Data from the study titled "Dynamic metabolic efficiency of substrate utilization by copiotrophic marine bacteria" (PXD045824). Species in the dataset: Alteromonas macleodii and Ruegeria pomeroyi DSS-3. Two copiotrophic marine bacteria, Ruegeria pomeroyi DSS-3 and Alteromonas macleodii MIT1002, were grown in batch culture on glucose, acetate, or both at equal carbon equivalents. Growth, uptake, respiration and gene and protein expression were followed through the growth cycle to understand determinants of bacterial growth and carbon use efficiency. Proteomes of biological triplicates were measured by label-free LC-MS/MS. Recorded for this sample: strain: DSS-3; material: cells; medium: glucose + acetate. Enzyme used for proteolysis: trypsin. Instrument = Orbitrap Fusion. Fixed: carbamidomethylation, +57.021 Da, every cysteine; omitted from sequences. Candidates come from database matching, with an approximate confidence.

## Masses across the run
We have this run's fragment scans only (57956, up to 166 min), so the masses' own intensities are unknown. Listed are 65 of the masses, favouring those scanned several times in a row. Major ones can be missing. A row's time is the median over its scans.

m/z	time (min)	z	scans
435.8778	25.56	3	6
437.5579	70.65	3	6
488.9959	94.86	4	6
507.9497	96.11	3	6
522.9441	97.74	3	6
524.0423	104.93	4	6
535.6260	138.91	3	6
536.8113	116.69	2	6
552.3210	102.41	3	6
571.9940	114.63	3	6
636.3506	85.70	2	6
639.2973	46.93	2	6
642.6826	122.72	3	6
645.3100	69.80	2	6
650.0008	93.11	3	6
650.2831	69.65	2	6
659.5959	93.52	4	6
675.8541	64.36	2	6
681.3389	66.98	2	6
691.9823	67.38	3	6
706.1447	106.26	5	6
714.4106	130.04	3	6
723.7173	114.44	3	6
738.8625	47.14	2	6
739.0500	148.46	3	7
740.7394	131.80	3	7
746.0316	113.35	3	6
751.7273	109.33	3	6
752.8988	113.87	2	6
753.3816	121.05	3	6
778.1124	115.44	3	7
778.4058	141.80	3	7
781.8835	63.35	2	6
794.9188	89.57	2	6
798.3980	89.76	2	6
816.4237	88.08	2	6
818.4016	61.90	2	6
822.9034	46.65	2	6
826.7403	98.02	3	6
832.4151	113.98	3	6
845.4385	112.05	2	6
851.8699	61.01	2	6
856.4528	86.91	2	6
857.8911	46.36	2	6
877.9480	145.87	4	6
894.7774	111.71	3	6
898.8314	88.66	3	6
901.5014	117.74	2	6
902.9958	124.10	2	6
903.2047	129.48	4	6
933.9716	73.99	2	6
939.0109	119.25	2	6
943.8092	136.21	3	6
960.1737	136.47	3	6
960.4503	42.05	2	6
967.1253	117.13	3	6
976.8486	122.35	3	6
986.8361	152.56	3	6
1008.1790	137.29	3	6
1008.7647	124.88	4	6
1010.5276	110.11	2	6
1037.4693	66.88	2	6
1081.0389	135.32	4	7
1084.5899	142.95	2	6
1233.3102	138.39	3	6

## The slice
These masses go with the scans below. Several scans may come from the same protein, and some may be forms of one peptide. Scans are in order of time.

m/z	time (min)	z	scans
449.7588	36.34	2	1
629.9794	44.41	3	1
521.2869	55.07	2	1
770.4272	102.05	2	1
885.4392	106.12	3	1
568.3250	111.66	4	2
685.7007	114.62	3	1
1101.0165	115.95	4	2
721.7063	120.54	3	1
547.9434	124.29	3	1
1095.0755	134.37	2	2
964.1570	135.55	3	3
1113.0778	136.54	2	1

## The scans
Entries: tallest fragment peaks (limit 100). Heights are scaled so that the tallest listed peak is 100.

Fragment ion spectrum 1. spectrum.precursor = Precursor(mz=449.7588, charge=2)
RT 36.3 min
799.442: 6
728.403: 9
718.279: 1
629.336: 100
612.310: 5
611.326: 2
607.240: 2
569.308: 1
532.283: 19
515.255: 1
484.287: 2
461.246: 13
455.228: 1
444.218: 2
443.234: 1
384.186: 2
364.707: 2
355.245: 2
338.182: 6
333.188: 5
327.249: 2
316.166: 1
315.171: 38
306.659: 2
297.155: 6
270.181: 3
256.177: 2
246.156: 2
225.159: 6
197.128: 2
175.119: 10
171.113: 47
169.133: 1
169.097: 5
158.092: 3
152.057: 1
Possible peptides:
#1 VAVPAQSAR 99%
From: Protein EcsC (SPO3054, Q5LNZ8)
Annotated peaks: y1 +R 175.119, y2 +A 246.156, y3 +S 333.188, y4 +Q 461.246, y5 +A 532.283, y6 +P 629.336, y6^2 315.171, y7 +V 728.403, y7^2 364.707, y8 +A 799.442, b2 +VA 171.113, b3 +V 270.181, y1-NH3 158.092, y4-H2O 443.234, y4-NH3 444.218, y5-NH3 515.255, y6-H2O 611.326, y6-NH3 612.310, y6-NH3^2 306.659, internal PA 169.097, internal VP-CO 169.133, internal VP 197.128, internal PAQ 297.155, internal PAQS 384.186, internal PAQSA 455.228

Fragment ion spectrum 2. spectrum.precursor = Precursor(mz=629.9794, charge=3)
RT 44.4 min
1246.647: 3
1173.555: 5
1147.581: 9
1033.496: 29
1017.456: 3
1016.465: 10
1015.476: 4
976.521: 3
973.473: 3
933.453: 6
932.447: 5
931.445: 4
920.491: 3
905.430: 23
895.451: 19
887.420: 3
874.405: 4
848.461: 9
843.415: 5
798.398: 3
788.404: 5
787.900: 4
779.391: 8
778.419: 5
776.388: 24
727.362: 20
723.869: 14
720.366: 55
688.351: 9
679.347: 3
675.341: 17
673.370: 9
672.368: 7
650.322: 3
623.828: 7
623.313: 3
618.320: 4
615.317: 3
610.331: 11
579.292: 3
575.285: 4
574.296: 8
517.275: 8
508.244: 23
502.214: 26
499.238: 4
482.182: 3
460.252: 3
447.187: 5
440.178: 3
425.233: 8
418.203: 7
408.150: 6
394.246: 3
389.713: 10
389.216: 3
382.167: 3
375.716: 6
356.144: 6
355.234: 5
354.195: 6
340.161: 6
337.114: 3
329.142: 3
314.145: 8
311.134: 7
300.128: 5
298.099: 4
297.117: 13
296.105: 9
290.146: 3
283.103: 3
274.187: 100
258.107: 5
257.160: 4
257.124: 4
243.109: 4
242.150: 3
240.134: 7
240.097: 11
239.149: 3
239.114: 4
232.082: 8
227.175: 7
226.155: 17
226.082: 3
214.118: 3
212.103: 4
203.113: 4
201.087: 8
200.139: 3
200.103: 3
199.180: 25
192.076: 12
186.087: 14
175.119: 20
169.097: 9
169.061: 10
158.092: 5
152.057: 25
Possible peptides:
#1 ANQQAEVNGQKPYADVR 99%
From: Dipeptide ABC transporter, periplasmic dipeptide-binding protein (SPO3049, Q5LP03)
Annotated peaks: y1 +R 175.119, y2 +V 274.187, y3 +D 389.216, y4 +A 460.252, y5 +Y 623.313, y6 +P 720.366, y7 +K 848.461, y8 +Q 976.521, y9^2 +G 517.275, y10 +N 1147.581, y10^2 574.296, y11 +V 1246.647, y11^2 623.828, y12^2 +E 688.351, y13^2 +A 723.869, y14^2 +Q 787.900, b2 +AN 186.087, b3 +Q 314.145, y2-NH3 257.160, y11-NH3^2 615.317, y12-H2O^2 679.347, y14-NH3^2 779.391, y15-NH3^2 843.415, b2-NH3 169.061, b3-NH3 297.117, a2 158.092, internal NGQ 300.128, internal PYAD 447.187, y14^2+i 788.404
Apparently also in the isolation window: LIQETGTVQDR/2 at m/z 630.33, with b2 227.175, y2 290.146, b3 355.234, y3 418.203, y5 618.320, y6 675.341, y7 776.388, y8 905.430, y9 1033.496

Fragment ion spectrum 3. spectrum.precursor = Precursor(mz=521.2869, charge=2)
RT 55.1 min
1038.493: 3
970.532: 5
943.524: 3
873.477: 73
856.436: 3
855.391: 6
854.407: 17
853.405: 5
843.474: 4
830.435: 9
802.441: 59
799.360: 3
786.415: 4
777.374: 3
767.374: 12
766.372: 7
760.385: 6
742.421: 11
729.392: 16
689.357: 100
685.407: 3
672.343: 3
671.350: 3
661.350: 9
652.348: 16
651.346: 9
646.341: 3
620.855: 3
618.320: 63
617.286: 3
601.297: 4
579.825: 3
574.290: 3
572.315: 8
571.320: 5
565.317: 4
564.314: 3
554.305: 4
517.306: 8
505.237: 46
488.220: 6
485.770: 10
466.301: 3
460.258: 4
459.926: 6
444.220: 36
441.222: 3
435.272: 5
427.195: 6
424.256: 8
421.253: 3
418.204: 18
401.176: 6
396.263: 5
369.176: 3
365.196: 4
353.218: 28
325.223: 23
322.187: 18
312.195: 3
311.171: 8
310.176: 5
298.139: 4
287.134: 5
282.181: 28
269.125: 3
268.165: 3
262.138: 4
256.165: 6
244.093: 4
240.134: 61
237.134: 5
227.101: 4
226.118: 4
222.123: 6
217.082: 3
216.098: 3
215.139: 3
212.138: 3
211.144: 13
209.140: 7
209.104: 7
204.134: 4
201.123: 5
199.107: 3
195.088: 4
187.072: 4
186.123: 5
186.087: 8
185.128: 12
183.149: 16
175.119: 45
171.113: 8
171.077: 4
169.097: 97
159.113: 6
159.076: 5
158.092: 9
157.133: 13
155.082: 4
Possible peptides:
#1 APALALSGGER 99%
From: Lipopolysaccharide export system ATP-binding protein LptB (SPO0079, Q5LWN2)
Annotated peaks: y1 +R 175.119, y4 +GGE 418.204, y5 +S 505.237, y6 +L 618.320, y7 +A 689.357, y8 +L 802.441, y9 +A 873.477, y10 +P 970.532, y10^2 485.770, b2 +AP 169.097, b3 +A 240.134, b4 +L 353.218, b5 +A 424.256, y1-NH3 158.092, y2-NH3 287.134, y4-NH3 401.176, y6-NH3 601.297, y7-H2O 671.350, b3-H2O 222.123, a3 212.138, a4 325.223, a5 396.263, internal AL-CO 157.133, internal GE-CO 159.076, internal AL 185.128, internal GE 187.072, internal LS 201.123, internal GGE 244.093, internal ALA 256.165, internal PAL 282.181, internal PALAL 466.301
Apparently also in the isolation window: GGASDSEIFR/2 at m/z 519.75, with b3 186.087, y2 322.187, y3 435.272, y4 564.314, y5 651.346, y6 766.372, y7 853.405

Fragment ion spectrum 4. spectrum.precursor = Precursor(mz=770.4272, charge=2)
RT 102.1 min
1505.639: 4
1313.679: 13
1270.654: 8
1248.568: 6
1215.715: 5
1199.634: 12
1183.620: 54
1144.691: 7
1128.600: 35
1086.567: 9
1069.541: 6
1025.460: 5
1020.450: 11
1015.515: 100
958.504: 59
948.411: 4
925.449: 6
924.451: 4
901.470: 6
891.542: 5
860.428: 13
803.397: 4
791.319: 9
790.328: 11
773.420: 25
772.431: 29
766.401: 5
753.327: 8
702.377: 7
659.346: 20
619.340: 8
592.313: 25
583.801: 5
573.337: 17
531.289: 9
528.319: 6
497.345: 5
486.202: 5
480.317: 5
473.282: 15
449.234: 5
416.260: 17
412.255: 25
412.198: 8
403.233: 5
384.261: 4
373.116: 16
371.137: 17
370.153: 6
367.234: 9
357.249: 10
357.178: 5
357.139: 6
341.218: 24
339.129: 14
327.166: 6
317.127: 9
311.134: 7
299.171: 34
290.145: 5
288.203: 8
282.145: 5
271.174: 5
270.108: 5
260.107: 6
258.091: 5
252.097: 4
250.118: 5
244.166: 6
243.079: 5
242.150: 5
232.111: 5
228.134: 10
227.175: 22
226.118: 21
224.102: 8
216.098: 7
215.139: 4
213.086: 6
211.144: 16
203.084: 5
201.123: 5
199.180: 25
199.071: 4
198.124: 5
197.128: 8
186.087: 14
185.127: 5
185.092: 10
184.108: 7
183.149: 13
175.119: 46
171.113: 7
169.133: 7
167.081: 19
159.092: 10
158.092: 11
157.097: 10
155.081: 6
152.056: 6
Possible peptides:
#1 LLNALGGQAEGLLDR 99%
From: Protein EcsC (SPO3054, Q5LNZ8)
Annotated peaks: y1 +R 175.119, y2 +D 290.145, y3 +L 403.233, y5 +GL 573.337, y6 +E 702.377, y7 +A 773.420, y8 +Q 901.470, y10 +GG 1015.515, y11 +L 1128.600, y12 +A 1199.634, y13 +N 1313.679, b2 +LL 227.175, b3 +N 341.218, b4 +A 412.255, y1-NH3 158.092, a2 199.180, a4 384.261, internal LGG 228.134, internal ALG 242.150, internal LNA 299.171

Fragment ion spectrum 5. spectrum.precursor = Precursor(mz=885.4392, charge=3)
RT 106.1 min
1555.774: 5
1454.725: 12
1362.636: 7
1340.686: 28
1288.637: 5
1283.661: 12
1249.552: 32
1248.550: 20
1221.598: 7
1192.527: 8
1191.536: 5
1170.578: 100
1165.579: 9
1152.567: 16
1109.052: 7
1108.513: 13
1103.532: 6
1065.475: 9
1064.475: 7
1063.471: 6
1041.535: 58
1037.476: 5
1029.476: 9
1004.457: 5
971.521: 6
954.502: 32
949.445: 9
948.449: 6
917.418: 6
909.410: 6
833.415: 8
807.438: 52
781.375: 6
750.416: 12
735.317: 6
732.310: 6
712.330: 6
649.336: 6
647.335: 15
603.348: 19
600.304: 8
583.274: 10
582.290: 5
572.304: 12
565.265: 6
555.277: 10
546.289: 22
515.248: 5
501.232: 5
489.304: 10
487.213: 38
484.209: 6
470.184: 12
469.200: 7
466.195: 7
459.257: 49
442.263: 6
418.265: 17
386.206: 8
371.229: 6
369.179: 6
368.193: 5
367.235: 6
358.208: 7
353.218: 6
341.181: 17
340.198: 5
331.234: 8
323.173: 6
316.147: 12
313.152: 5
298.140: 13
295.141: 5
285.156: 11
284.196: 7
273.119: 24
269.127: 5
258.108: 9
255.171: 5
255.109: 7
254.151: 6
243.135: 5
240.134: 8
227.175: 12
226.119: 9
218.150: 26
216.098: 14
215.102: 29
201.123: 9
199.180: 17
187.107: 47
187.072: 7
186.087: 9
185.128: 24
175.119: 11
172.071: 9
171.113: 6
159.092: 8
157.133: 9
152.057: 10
Possible peptides: unknown
Part of the spectrum fits: DVTNGIESFGFNASIAK/2 at m/z 885.44, with b2 215.102, y2 218.150, b3 316.147, y3 331.234, y4 418.265, b5 487.213, y5 489.304, y6 603.348, y7 750.416, y8 807.438, y9 954.502, y10 1041.535, y11 1170.578, y12 1283.661, y13 1340.686, y14 1454.725, y15 1555.774

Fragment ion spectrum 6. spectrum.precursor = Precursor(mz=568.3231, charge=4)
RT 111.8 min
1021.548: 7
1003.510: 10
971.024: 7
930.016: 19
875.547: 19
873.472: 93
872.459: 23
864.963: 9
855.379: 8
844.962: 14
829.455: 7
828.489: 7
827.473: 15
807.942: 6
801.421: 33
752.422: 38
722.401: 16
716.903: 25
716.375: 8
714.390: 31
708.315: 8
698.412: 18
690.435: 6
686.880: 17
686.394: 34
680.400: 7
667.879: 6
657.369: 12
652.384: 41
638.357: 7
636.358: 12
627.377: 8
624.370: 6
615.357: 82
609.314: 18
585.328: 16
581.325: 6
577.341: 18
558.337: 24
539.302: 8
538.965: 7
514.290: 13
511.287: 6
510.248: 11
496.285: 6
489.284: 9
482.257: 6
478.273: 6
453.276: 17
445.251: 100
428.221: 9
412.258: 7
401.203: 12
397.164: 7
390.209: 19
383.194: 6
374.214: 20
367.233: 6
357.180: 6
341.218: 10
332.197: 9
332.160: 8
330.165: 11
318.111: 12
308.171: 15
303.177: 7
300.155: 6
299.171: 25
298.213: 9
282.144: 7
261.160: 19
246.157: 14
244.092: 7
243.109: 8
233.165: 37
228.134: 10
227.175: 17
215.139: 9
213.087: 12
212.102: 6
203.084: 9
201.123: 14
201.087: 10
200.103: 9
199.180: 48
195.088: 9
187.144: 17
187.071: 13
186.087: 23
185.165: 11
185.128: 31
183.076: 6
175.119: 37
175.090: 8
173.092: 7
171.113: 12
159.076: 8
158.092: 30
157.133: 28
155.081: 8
Compared with scan 4, the neutral mass is about 730.42 Da heavier. The peaks in common include scan 4's b2, b3, b4 and y1.
Possible peptides:
#1 LLNALGGQAEGLLDRLPHQVR 99%
From: Protein EcsC (SPO3054, Q5LNZ8)
Annotated peaks: y1 +R 175.119, y4 +HQV 539.302, y5 +P 636.358, y7^2 +RL 453.276, y11^2 652.384, y12^2 +E 716.903, y12^3 478.273, y13^2 +A 752.422, y15^2 +GQ 844.962, y16^2 +G 873.472, y17^2 +L 930.016, b2 +LL 227.175, b3 +N 341.218, b4 +A 412.258, y1-NH3 158.092, y10-NH3^2 615.357, y14-NH3^2 807.942, y16-NH3^2 864.963, a2 199.180, internal LGG 228.134, internal GGQ 243.109, internal EGL-H2O 282.144, internal LNA 299.171, internal EGL 300.155
Apparently also in the isolation window: LALTDLAMADAGIAQAR/3 at m/z 567.64, with b2 185.128, y2 246.157, b3 298.213, y3 374.214, y4 445.251, b5 514.290, y5 558.337, y7 686.394, b7 698.412, y8 801.421, y9 872.459

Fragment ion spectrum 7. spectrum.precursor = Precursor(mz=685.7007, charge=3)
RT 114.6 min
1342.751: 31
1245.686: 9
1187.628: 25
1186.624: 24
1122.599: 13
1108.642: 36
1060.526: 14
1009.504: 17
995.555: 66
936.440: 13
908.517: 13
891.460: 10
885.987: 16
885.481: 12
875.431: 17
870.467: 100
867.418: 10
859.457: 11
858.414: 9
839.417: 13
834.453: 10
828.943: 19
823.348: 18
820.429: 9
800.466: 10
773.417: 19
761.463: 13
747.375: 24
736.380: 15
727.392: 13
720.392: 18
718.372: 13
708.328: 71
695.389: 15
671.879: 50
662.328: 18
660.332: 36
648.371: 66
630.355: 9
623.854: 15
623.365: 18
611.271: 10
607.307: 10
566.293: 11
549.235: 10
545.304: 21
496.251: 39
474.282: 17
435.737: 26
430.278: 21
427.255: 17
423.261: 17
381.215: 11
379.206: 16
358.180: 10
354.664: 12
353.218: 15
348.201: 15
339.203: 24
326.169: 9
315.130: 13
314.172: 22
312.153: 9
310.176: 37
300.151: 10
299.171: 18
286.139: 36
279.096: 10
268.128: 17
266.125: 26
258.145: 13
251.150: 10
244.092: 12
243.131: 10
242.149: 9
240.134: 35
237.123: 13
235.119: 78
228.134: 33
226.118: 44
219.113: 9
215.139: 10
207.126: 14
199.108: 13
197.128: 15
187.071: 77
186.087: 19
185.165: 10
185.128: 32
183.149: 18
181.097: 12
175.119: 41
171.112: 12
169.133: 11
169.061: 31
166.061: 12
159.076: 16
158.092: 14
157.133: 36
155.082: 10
Possible peptides:
#1 EGVLNAEPHISFLPQLYK 99%
From: Dipeptide ABC transporter, periplasmic dipeptide-binding protein (SPO3049, Q5LP03)
Annotated peaks: y2 +YK 310.176, y3 +L 423.261, y5 +PQ 648.371, y6 +L 761.463, y7 +F 908.517, y8 +S 995.555, y9 +I 1108.642, y10 +H 1245.686, y11 +P 1342.751, y11^2 671.879, y14^2 +NAE 828.943, y15^2 +L 885.481, b2 +EG 187.071, b3 +V 286.139, b10 1060.526, y12-H2O^2 727.392, y14-NH3^2 820.429, b2-H2O 169.061, b3-H2O 268.128, b4-H2O 381.215, b6-H2O 566.293, a2 159.076, a3 258.145, internal LNA 299.171, internal NAE 315.130, internal LPQ 339.203, internal PHI 348.201, internal PHISFL 695.389, y15^2+i 885.987

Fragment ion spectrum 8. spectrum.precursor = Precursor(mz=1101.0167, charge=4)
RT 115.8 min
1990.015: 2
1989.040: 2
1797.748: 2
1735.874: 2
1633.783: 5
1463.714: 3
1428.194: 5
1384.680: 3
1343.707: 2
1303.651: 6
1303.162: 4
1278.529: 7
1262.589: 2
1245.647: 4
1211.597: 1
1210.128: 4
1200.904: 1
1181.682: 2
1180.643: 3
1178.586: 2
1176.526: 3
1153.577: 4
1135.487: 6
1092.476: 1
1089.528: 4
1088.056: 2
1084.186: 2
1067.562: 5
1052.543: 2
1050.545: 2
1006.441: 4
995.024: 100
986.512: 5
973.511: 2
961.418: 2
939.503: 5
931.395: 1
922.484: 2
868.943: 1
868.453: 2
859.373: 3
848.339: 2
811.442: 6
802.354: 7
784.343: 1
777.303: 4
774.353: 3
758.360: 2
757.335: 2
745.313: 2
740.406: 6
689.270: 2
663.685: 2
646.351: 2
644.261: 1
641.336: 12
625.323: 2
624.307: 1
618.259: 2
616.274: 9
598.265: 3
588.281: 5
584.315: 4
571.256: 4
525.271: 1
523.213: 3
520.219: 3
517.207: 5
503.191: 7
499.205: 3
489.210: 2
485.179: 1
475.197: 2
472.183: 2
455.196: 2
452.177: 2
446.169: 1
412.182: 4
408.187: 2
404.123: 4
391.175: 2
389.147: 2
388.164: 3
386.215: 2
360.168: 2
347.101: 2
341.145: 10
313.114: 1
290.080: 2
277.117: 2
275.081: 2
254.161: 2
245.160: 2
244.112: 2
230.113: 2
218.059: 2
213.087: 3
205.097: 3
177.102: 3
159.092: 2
Possible peptides: unknown

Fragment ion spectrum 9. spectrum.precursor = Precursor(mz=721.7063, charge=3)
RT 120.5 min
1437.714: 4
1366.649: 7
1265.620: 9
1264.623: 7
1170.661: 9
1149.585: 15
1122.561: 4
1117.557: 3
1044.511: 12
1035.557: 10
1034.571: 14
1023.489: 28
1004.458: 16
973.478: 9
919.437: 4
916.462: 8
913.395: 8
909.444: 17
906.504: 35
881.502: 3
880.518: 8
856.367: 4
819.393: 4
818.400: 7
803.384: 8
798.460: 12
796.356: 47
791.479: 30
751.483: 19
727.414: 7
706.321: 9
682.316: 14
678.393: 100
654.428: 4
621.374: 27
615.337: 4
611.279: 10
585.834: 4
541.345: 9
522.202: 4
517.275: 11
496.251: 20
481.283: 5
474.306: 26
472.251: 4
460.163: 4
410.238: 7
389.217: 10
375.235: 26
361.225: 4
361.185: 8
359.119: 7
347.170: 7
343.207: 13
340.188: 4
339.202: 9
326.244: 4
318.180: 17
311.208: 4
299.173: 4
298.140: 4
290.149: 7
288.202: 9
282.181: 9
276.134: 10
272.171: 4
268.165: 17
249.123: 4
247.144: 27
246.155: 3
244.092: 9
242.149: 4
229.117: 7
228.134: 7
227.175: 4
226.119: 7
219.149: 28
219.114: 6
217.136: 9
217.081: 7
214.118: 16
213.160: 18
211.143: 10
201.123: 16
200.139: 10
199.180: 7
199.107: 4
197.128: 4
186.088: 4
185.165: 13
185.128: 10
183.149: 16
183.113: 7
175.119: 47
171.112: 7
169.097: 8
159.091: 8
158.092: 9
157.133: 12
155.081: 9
Possible peptides:
#1 VFAAAGPLATDDGADLGFVSLR 99%
From: Protein EcsC (SPO3054, Q5LNZ8)
Annotated peaks: y1 +R 175.119, y2 +L 288.202, y3 +S 375.235, y4 +V 474.306, y5 +F 621.374, y6 +G 678.393, y7 +L 791.479, y8 +D 906.504, y10 +GA 1034.571, y11 +D 1149.585, y12 +D 1264.623, b2 +VF 247.144, b3 +A 318.180, b4 +A 389.217, b6 +AG 517.275, b8 +PL 727.414, b9 +A 798.460, y1-NH3 158.092, b10-H2O 881.502, a2 219.149, a4 361.225, internal AAA 214.118, internal AGP 226.119, internal DGA 244.092, internal GPL 268.165, internal PLA 282.181, internal FAA 290.149, internal AGPL 339.202, internal DDGA 359.119, internal FAAA 361.185, y12+i 1265.620

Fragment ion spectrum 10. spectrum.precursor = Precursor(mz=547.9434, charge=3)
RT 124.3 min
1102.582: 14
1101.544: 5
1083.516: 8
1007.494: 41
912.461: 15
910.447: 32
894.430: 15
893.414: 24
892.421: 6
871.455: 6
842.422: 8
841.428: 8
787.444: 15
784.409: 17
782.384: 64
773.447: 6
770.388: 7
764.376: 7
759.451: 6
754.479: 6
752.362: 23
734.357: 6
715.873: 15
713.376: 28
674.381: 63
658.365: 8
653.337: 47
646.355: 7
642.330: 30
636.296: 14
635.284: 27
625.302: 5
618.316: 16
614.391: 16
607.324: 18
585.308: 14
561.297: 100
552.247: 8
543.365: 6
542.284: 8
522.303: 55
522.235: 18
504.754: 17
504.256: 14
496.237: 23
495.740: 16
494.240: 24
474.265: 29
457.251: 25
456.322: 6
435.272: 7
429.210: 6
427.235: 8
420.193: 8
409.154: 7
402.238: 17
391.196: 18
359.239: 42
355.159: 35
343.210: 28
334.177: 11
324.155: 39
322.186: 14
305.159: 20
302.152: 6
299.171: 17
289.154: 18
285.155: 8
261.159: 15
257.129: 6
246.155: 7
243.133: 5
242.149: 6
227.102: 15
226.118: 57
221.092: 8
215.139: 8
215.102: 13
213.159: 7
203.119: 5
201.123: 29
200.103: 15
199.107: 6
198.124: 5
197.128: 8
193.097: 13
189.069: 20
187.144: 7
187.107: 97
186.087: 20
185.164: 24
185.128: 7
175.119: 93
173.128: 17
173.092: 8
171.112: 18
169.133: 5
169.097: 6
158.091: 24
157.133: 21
Possible peptides:
#1 MGIGYLPQEMSIFR 99%
From: Lipopolysaccharide export system ATP-binding protein LptB (SPO0079, Q5LWN2)
Annotated peaks: y1 +R 175.119, y2 +F 322.186, y3 +I 435.272, y4 +S 522.303, y5 +M 653.337, y6 +E 782.384, y7 +Q 910.447, y8 +P 1007.494, y8^2 504.256, y10^2 +YL 642.330, b2 +MG 189.069, b3 +I 302.152, b5 +GY 522.235, y1-NH3 158.091, y2-NH3 305.159, y6-H2O 764.376, y7-H2O 892.421, y7-NH3 893.414, y8-NH3^2 495.740, y9-H2O 1102.582, b8-H2O 842.422, a5 494.240, internal IGY 334.177, internal PQE 355.159, internal GIGY 391.196, y8^2+i 504.754

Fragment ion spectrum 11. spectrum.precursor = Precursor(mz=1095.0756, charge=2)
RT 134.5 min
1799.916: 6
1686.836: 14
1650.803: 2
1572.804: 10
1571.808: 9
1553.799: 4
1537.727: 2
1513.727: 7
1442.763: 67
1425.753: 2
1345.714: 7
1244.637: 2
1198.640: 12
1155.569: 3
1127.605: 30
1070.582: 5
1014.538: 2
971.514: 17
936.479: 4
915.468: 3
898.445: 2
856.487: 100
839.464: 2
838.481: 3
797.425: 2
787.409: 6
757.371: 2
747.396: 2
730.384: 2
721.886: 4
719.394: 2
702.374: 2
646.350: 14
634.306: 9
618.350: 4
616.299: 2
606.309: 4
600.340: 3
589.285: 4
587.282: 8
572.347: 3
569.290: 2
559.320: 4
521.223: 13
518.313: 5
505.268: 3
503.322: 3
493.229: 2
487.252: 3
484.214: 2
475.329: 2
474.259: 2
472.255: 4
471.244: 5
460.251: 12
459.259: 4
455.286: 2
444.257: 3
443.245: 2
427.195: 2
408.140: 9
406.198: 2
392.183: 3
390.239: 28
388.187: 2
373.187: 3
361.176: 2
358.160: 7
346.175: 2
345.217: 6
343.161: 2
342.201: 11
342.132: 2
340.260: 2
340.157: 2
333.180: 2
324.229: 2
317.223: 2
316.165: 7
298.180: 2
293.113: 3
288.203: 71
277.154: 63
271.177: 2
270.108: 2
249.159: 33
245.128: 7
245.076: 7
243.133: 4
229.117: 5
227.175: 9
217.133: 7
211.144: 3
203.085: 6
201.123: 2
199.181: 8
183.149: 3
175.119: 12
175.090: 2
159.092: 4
Possible peptides:
#1 YLLLDEPFAGVDPISVGDIR 99%
From: Lipopolysaccharide export system ATP-binding protein LptB (SPO0079, Q5LWN2)
Annotated peaks: y1 +R 175.119, y2 +I 288.203, y4 +GD 460.251, y5 +V 559.320, y6 +S 646.350, y8 +PI 856.487, y9 +D 971.514, y10 +V 1070.582, y11 +G 1127.605, y12 +A 1198.640, y13 +F 1345.714, y14 +P 1442.763, y14^2 721.886, y15 +E 1571.808, y16 +D 1686.836, y17 +L 1799.916, b2 +YL 277.154, b3 +L 390.239, b4 +L 503.322, b5 +D 618.350, b6 +E 747.396, y2-NH3 271.177, y8-H2O 838.481, y8-NH3 839.464, y15-H2O 1553.799, b5-H2O 600.340, a2 249.159, a4 475.329, a6 719.394, internal PI-CO 183.149, internal LL-CO 199.181, internal IS 201.123, internal PI 211.144, internal PF-CO 217.133, internal LL 227.175, internal LD 229.117, internal DE 245.076, internal PF 245.128, internal PFA 316.165, internal LLL 340.260, internal DEP 342.132, internal LLD 342.201, internal AGVD 343.161, internal LDE 358.160, internal PFAG 373.187, internal LLLD 455.286, internal LLDE 471.244, internal PFAGV 472.255, internal PISVGD 569.290, internal PFAGVD 587.282, y15+i 1572.804

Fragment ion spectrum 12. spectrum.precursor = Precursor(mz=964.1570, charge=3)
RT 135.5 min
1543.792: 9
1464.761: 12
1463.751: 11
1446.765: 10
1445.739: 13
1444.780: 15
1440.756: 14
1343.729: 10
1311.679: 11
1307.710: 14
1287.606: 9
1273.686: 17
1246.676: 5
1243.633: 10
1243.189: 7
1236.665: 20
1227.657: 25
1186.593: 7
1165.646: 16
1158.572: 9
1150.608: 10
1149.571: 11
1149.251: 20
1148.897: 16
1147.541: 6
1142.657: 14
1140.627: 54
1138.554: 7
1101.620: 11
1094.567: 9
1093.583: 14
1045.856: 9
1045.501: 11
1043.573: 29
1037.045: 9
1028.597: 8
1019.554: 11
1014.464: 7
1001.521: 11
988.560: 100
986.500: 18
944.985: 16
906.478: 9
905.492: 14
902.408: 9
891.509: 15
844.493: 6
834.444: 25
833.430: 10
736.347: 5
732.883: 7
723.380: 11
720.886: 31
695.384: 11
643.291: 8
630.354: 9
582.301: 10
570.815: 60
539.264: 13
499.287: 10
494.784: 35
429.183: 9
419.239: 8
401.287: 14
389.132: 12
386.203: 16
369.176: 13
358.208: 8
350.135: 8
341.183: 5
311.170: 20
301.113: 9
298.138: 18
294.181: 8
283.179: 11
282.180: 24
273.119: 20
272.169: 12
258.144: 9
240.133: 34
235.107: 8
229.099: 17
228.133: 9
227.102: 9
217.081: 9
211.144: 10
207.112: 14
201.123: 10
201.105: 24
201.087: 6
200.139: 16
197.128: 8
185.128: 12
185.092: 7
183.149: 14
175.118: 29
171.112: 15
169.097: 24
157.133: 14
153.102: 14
Possible peptides: not identified
Part of the spectrum fits: SGGAILGESSDALELSEGDLPPVIYFPR/3 at m/z 963.82, with y1 175.118, y2 272.169, b4 273.119, b5 386.203, y3 419.239, b6 499.287, y4 582.301, y5 695.384, y7 891.509, y8 988.560, y11 1273.686, b14 1287.606

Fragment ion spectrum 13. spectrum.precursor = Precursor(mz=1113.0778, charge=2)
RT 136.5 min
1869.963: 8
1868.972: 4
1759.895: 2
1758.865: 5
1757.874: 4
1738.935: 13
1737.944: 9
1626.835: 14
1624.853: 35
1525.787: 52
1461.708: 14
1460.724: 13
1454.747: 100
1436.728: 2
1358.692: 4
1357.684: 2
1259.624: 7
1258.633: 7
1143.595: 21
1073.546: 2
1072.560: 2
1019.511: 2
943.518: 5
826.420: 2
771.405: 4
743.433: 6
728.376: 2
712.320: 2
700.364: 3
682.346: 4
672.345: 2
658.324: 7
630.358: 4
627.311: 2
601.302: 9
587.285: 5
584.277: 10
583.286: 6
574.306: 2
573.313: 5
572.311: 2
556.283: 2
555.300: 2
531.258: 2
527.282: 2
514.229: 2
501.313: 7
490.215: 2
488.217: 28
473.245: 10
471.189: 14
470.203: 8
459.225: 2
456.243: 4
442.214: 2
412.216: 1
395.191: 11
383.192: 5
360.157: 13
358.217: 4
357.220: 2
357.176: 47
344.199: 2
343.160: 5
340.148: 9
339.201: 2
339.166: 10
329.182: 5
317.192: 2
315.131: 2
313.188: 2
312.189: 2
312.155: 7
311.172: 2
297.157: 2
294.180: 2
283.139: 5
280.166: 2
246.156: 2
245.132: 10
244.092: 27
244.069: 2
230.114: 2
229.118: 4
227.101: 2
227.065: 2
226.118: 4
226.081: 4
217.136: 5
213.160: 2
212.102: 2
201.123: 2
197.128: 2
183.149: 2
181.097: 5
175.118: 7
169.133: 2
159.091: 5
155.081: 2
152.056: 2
Possible peptides:
#1 QDIMIVAPVDAEAELEALAAR 99%
From: Protein EcsC (SPO3054, Q5LNZ8)
Annotated peaks: y1 +R 175.118, y2 +A 246.156, y3 +A 317.192, y5 +AL 501.313, y6 +E 630.358, y7 +L 743.433, y9 +AE 943.518, y10 +E 1072.560, y11 +A 1143.595, y11^2 572.311, y12 +D 1258.633, y13 +V 1357.684, y14 +P 1454.747, y15 +A 1525.787, y16 +V 1624.853, y17 +I 1737.944, y18 +M 1868.972, b2 +QD 244.092, b3 +I 357.176, b4 +M 488.217, b5 +I 601.302, b6 +V 700.364, b7 +A 771.405, y14-H2O 1436.728, b2-H2O 226.081, b2-NH3 227.065, b3-H2O 339.166, b3-NH3 340.148, b4-H2O 470.203, b4-NH3 471.189, b5-H2O 583.286, b5-NH3 584.277, a3 329.182, internal PV-CO 169.133, internal PV 197.128, internal DI-CO 201.123, internal IV 213.160, internal IM-CO 217.136, internal DI 229.118, internal IM 245.132, internal PVD 312.155, internal MIV 344.199, internal IMI 358.217, internal DIM 360.157, internal APVD 383.192, internal DIMI 473.245, y13+i 1358.692, y17+i 1738.935, y18+i 1869.963

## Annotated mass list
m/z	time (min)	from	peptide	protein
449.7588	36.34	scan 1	VAVPAQSAR	Protein EcsC (Q5LNZ8)
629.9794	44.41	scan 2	ANQQAEVNGQKPYADVR	Dipeptide ABC transporter, periplasmic dipeptide-binding protein (Q5LP03)
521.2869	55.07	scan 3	APALALSGGER	Lipopolysaccharide export system ATP-binding protein LptB (Q5LWN2)
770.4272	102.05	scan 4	LLNALGGQAEGLLDR	Protein EcsC (Q5LNZ8)
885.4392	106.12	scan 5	unknown	-
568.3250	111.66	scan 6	LLNALGGQAEGLLDRLPHQVR	Protein EcsC (Q5LNZ8)
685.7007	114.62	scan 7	EGVLNAEPHISFLPQLYK	Dipeptide ABC transporter, periplasmic dipeptide-binding protein (Q5LP03)
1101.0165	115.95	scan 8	unknown	-
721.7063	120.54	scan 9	VFAAAGPLATDDGADLGFVSLR	Protein EcsC (Q5LNZ8)
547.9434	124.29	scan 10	MGIGYLPQEMSIFR	Lipopolysaccharide export system ATP-binding protein LptB (Q5LWN2)
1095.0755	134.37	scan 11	YLLLDEPFAGVDPISVGDIR	Lipopolysaccharide export system ATP-binding protein LptB (Q5LWN2)
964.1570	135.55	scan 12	unknown	-
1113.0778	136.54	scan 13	QDIMIVAPVDAEAELEALAAR	Protein EcsC (Q5LNZ8)

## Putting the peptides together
- Scans 1, 4, 6, 9 and 13: 5 peptides of Protein EcsC (SPO3054, Q5LNZ8). These scans cover residues 2-22, 33-53, 76-84 and 143-164 of its 253 residues.
- Scans 2 and 7: 2 peptides of Dipeptide ABC transporter, periplasmic dipeptide-binding protein (SPO3049, Q5LP03). These scans cover residues 325-341 and 535-552 of its 556 residues.
- Scans 3, 10 and 11: 3 peptides of Lipopolysaccharide export system ATP-binding protein LptB (SPO0079, Q5LWN2). These scans cover residues 89-102, 143-153 and 168-187 of its 252 residues.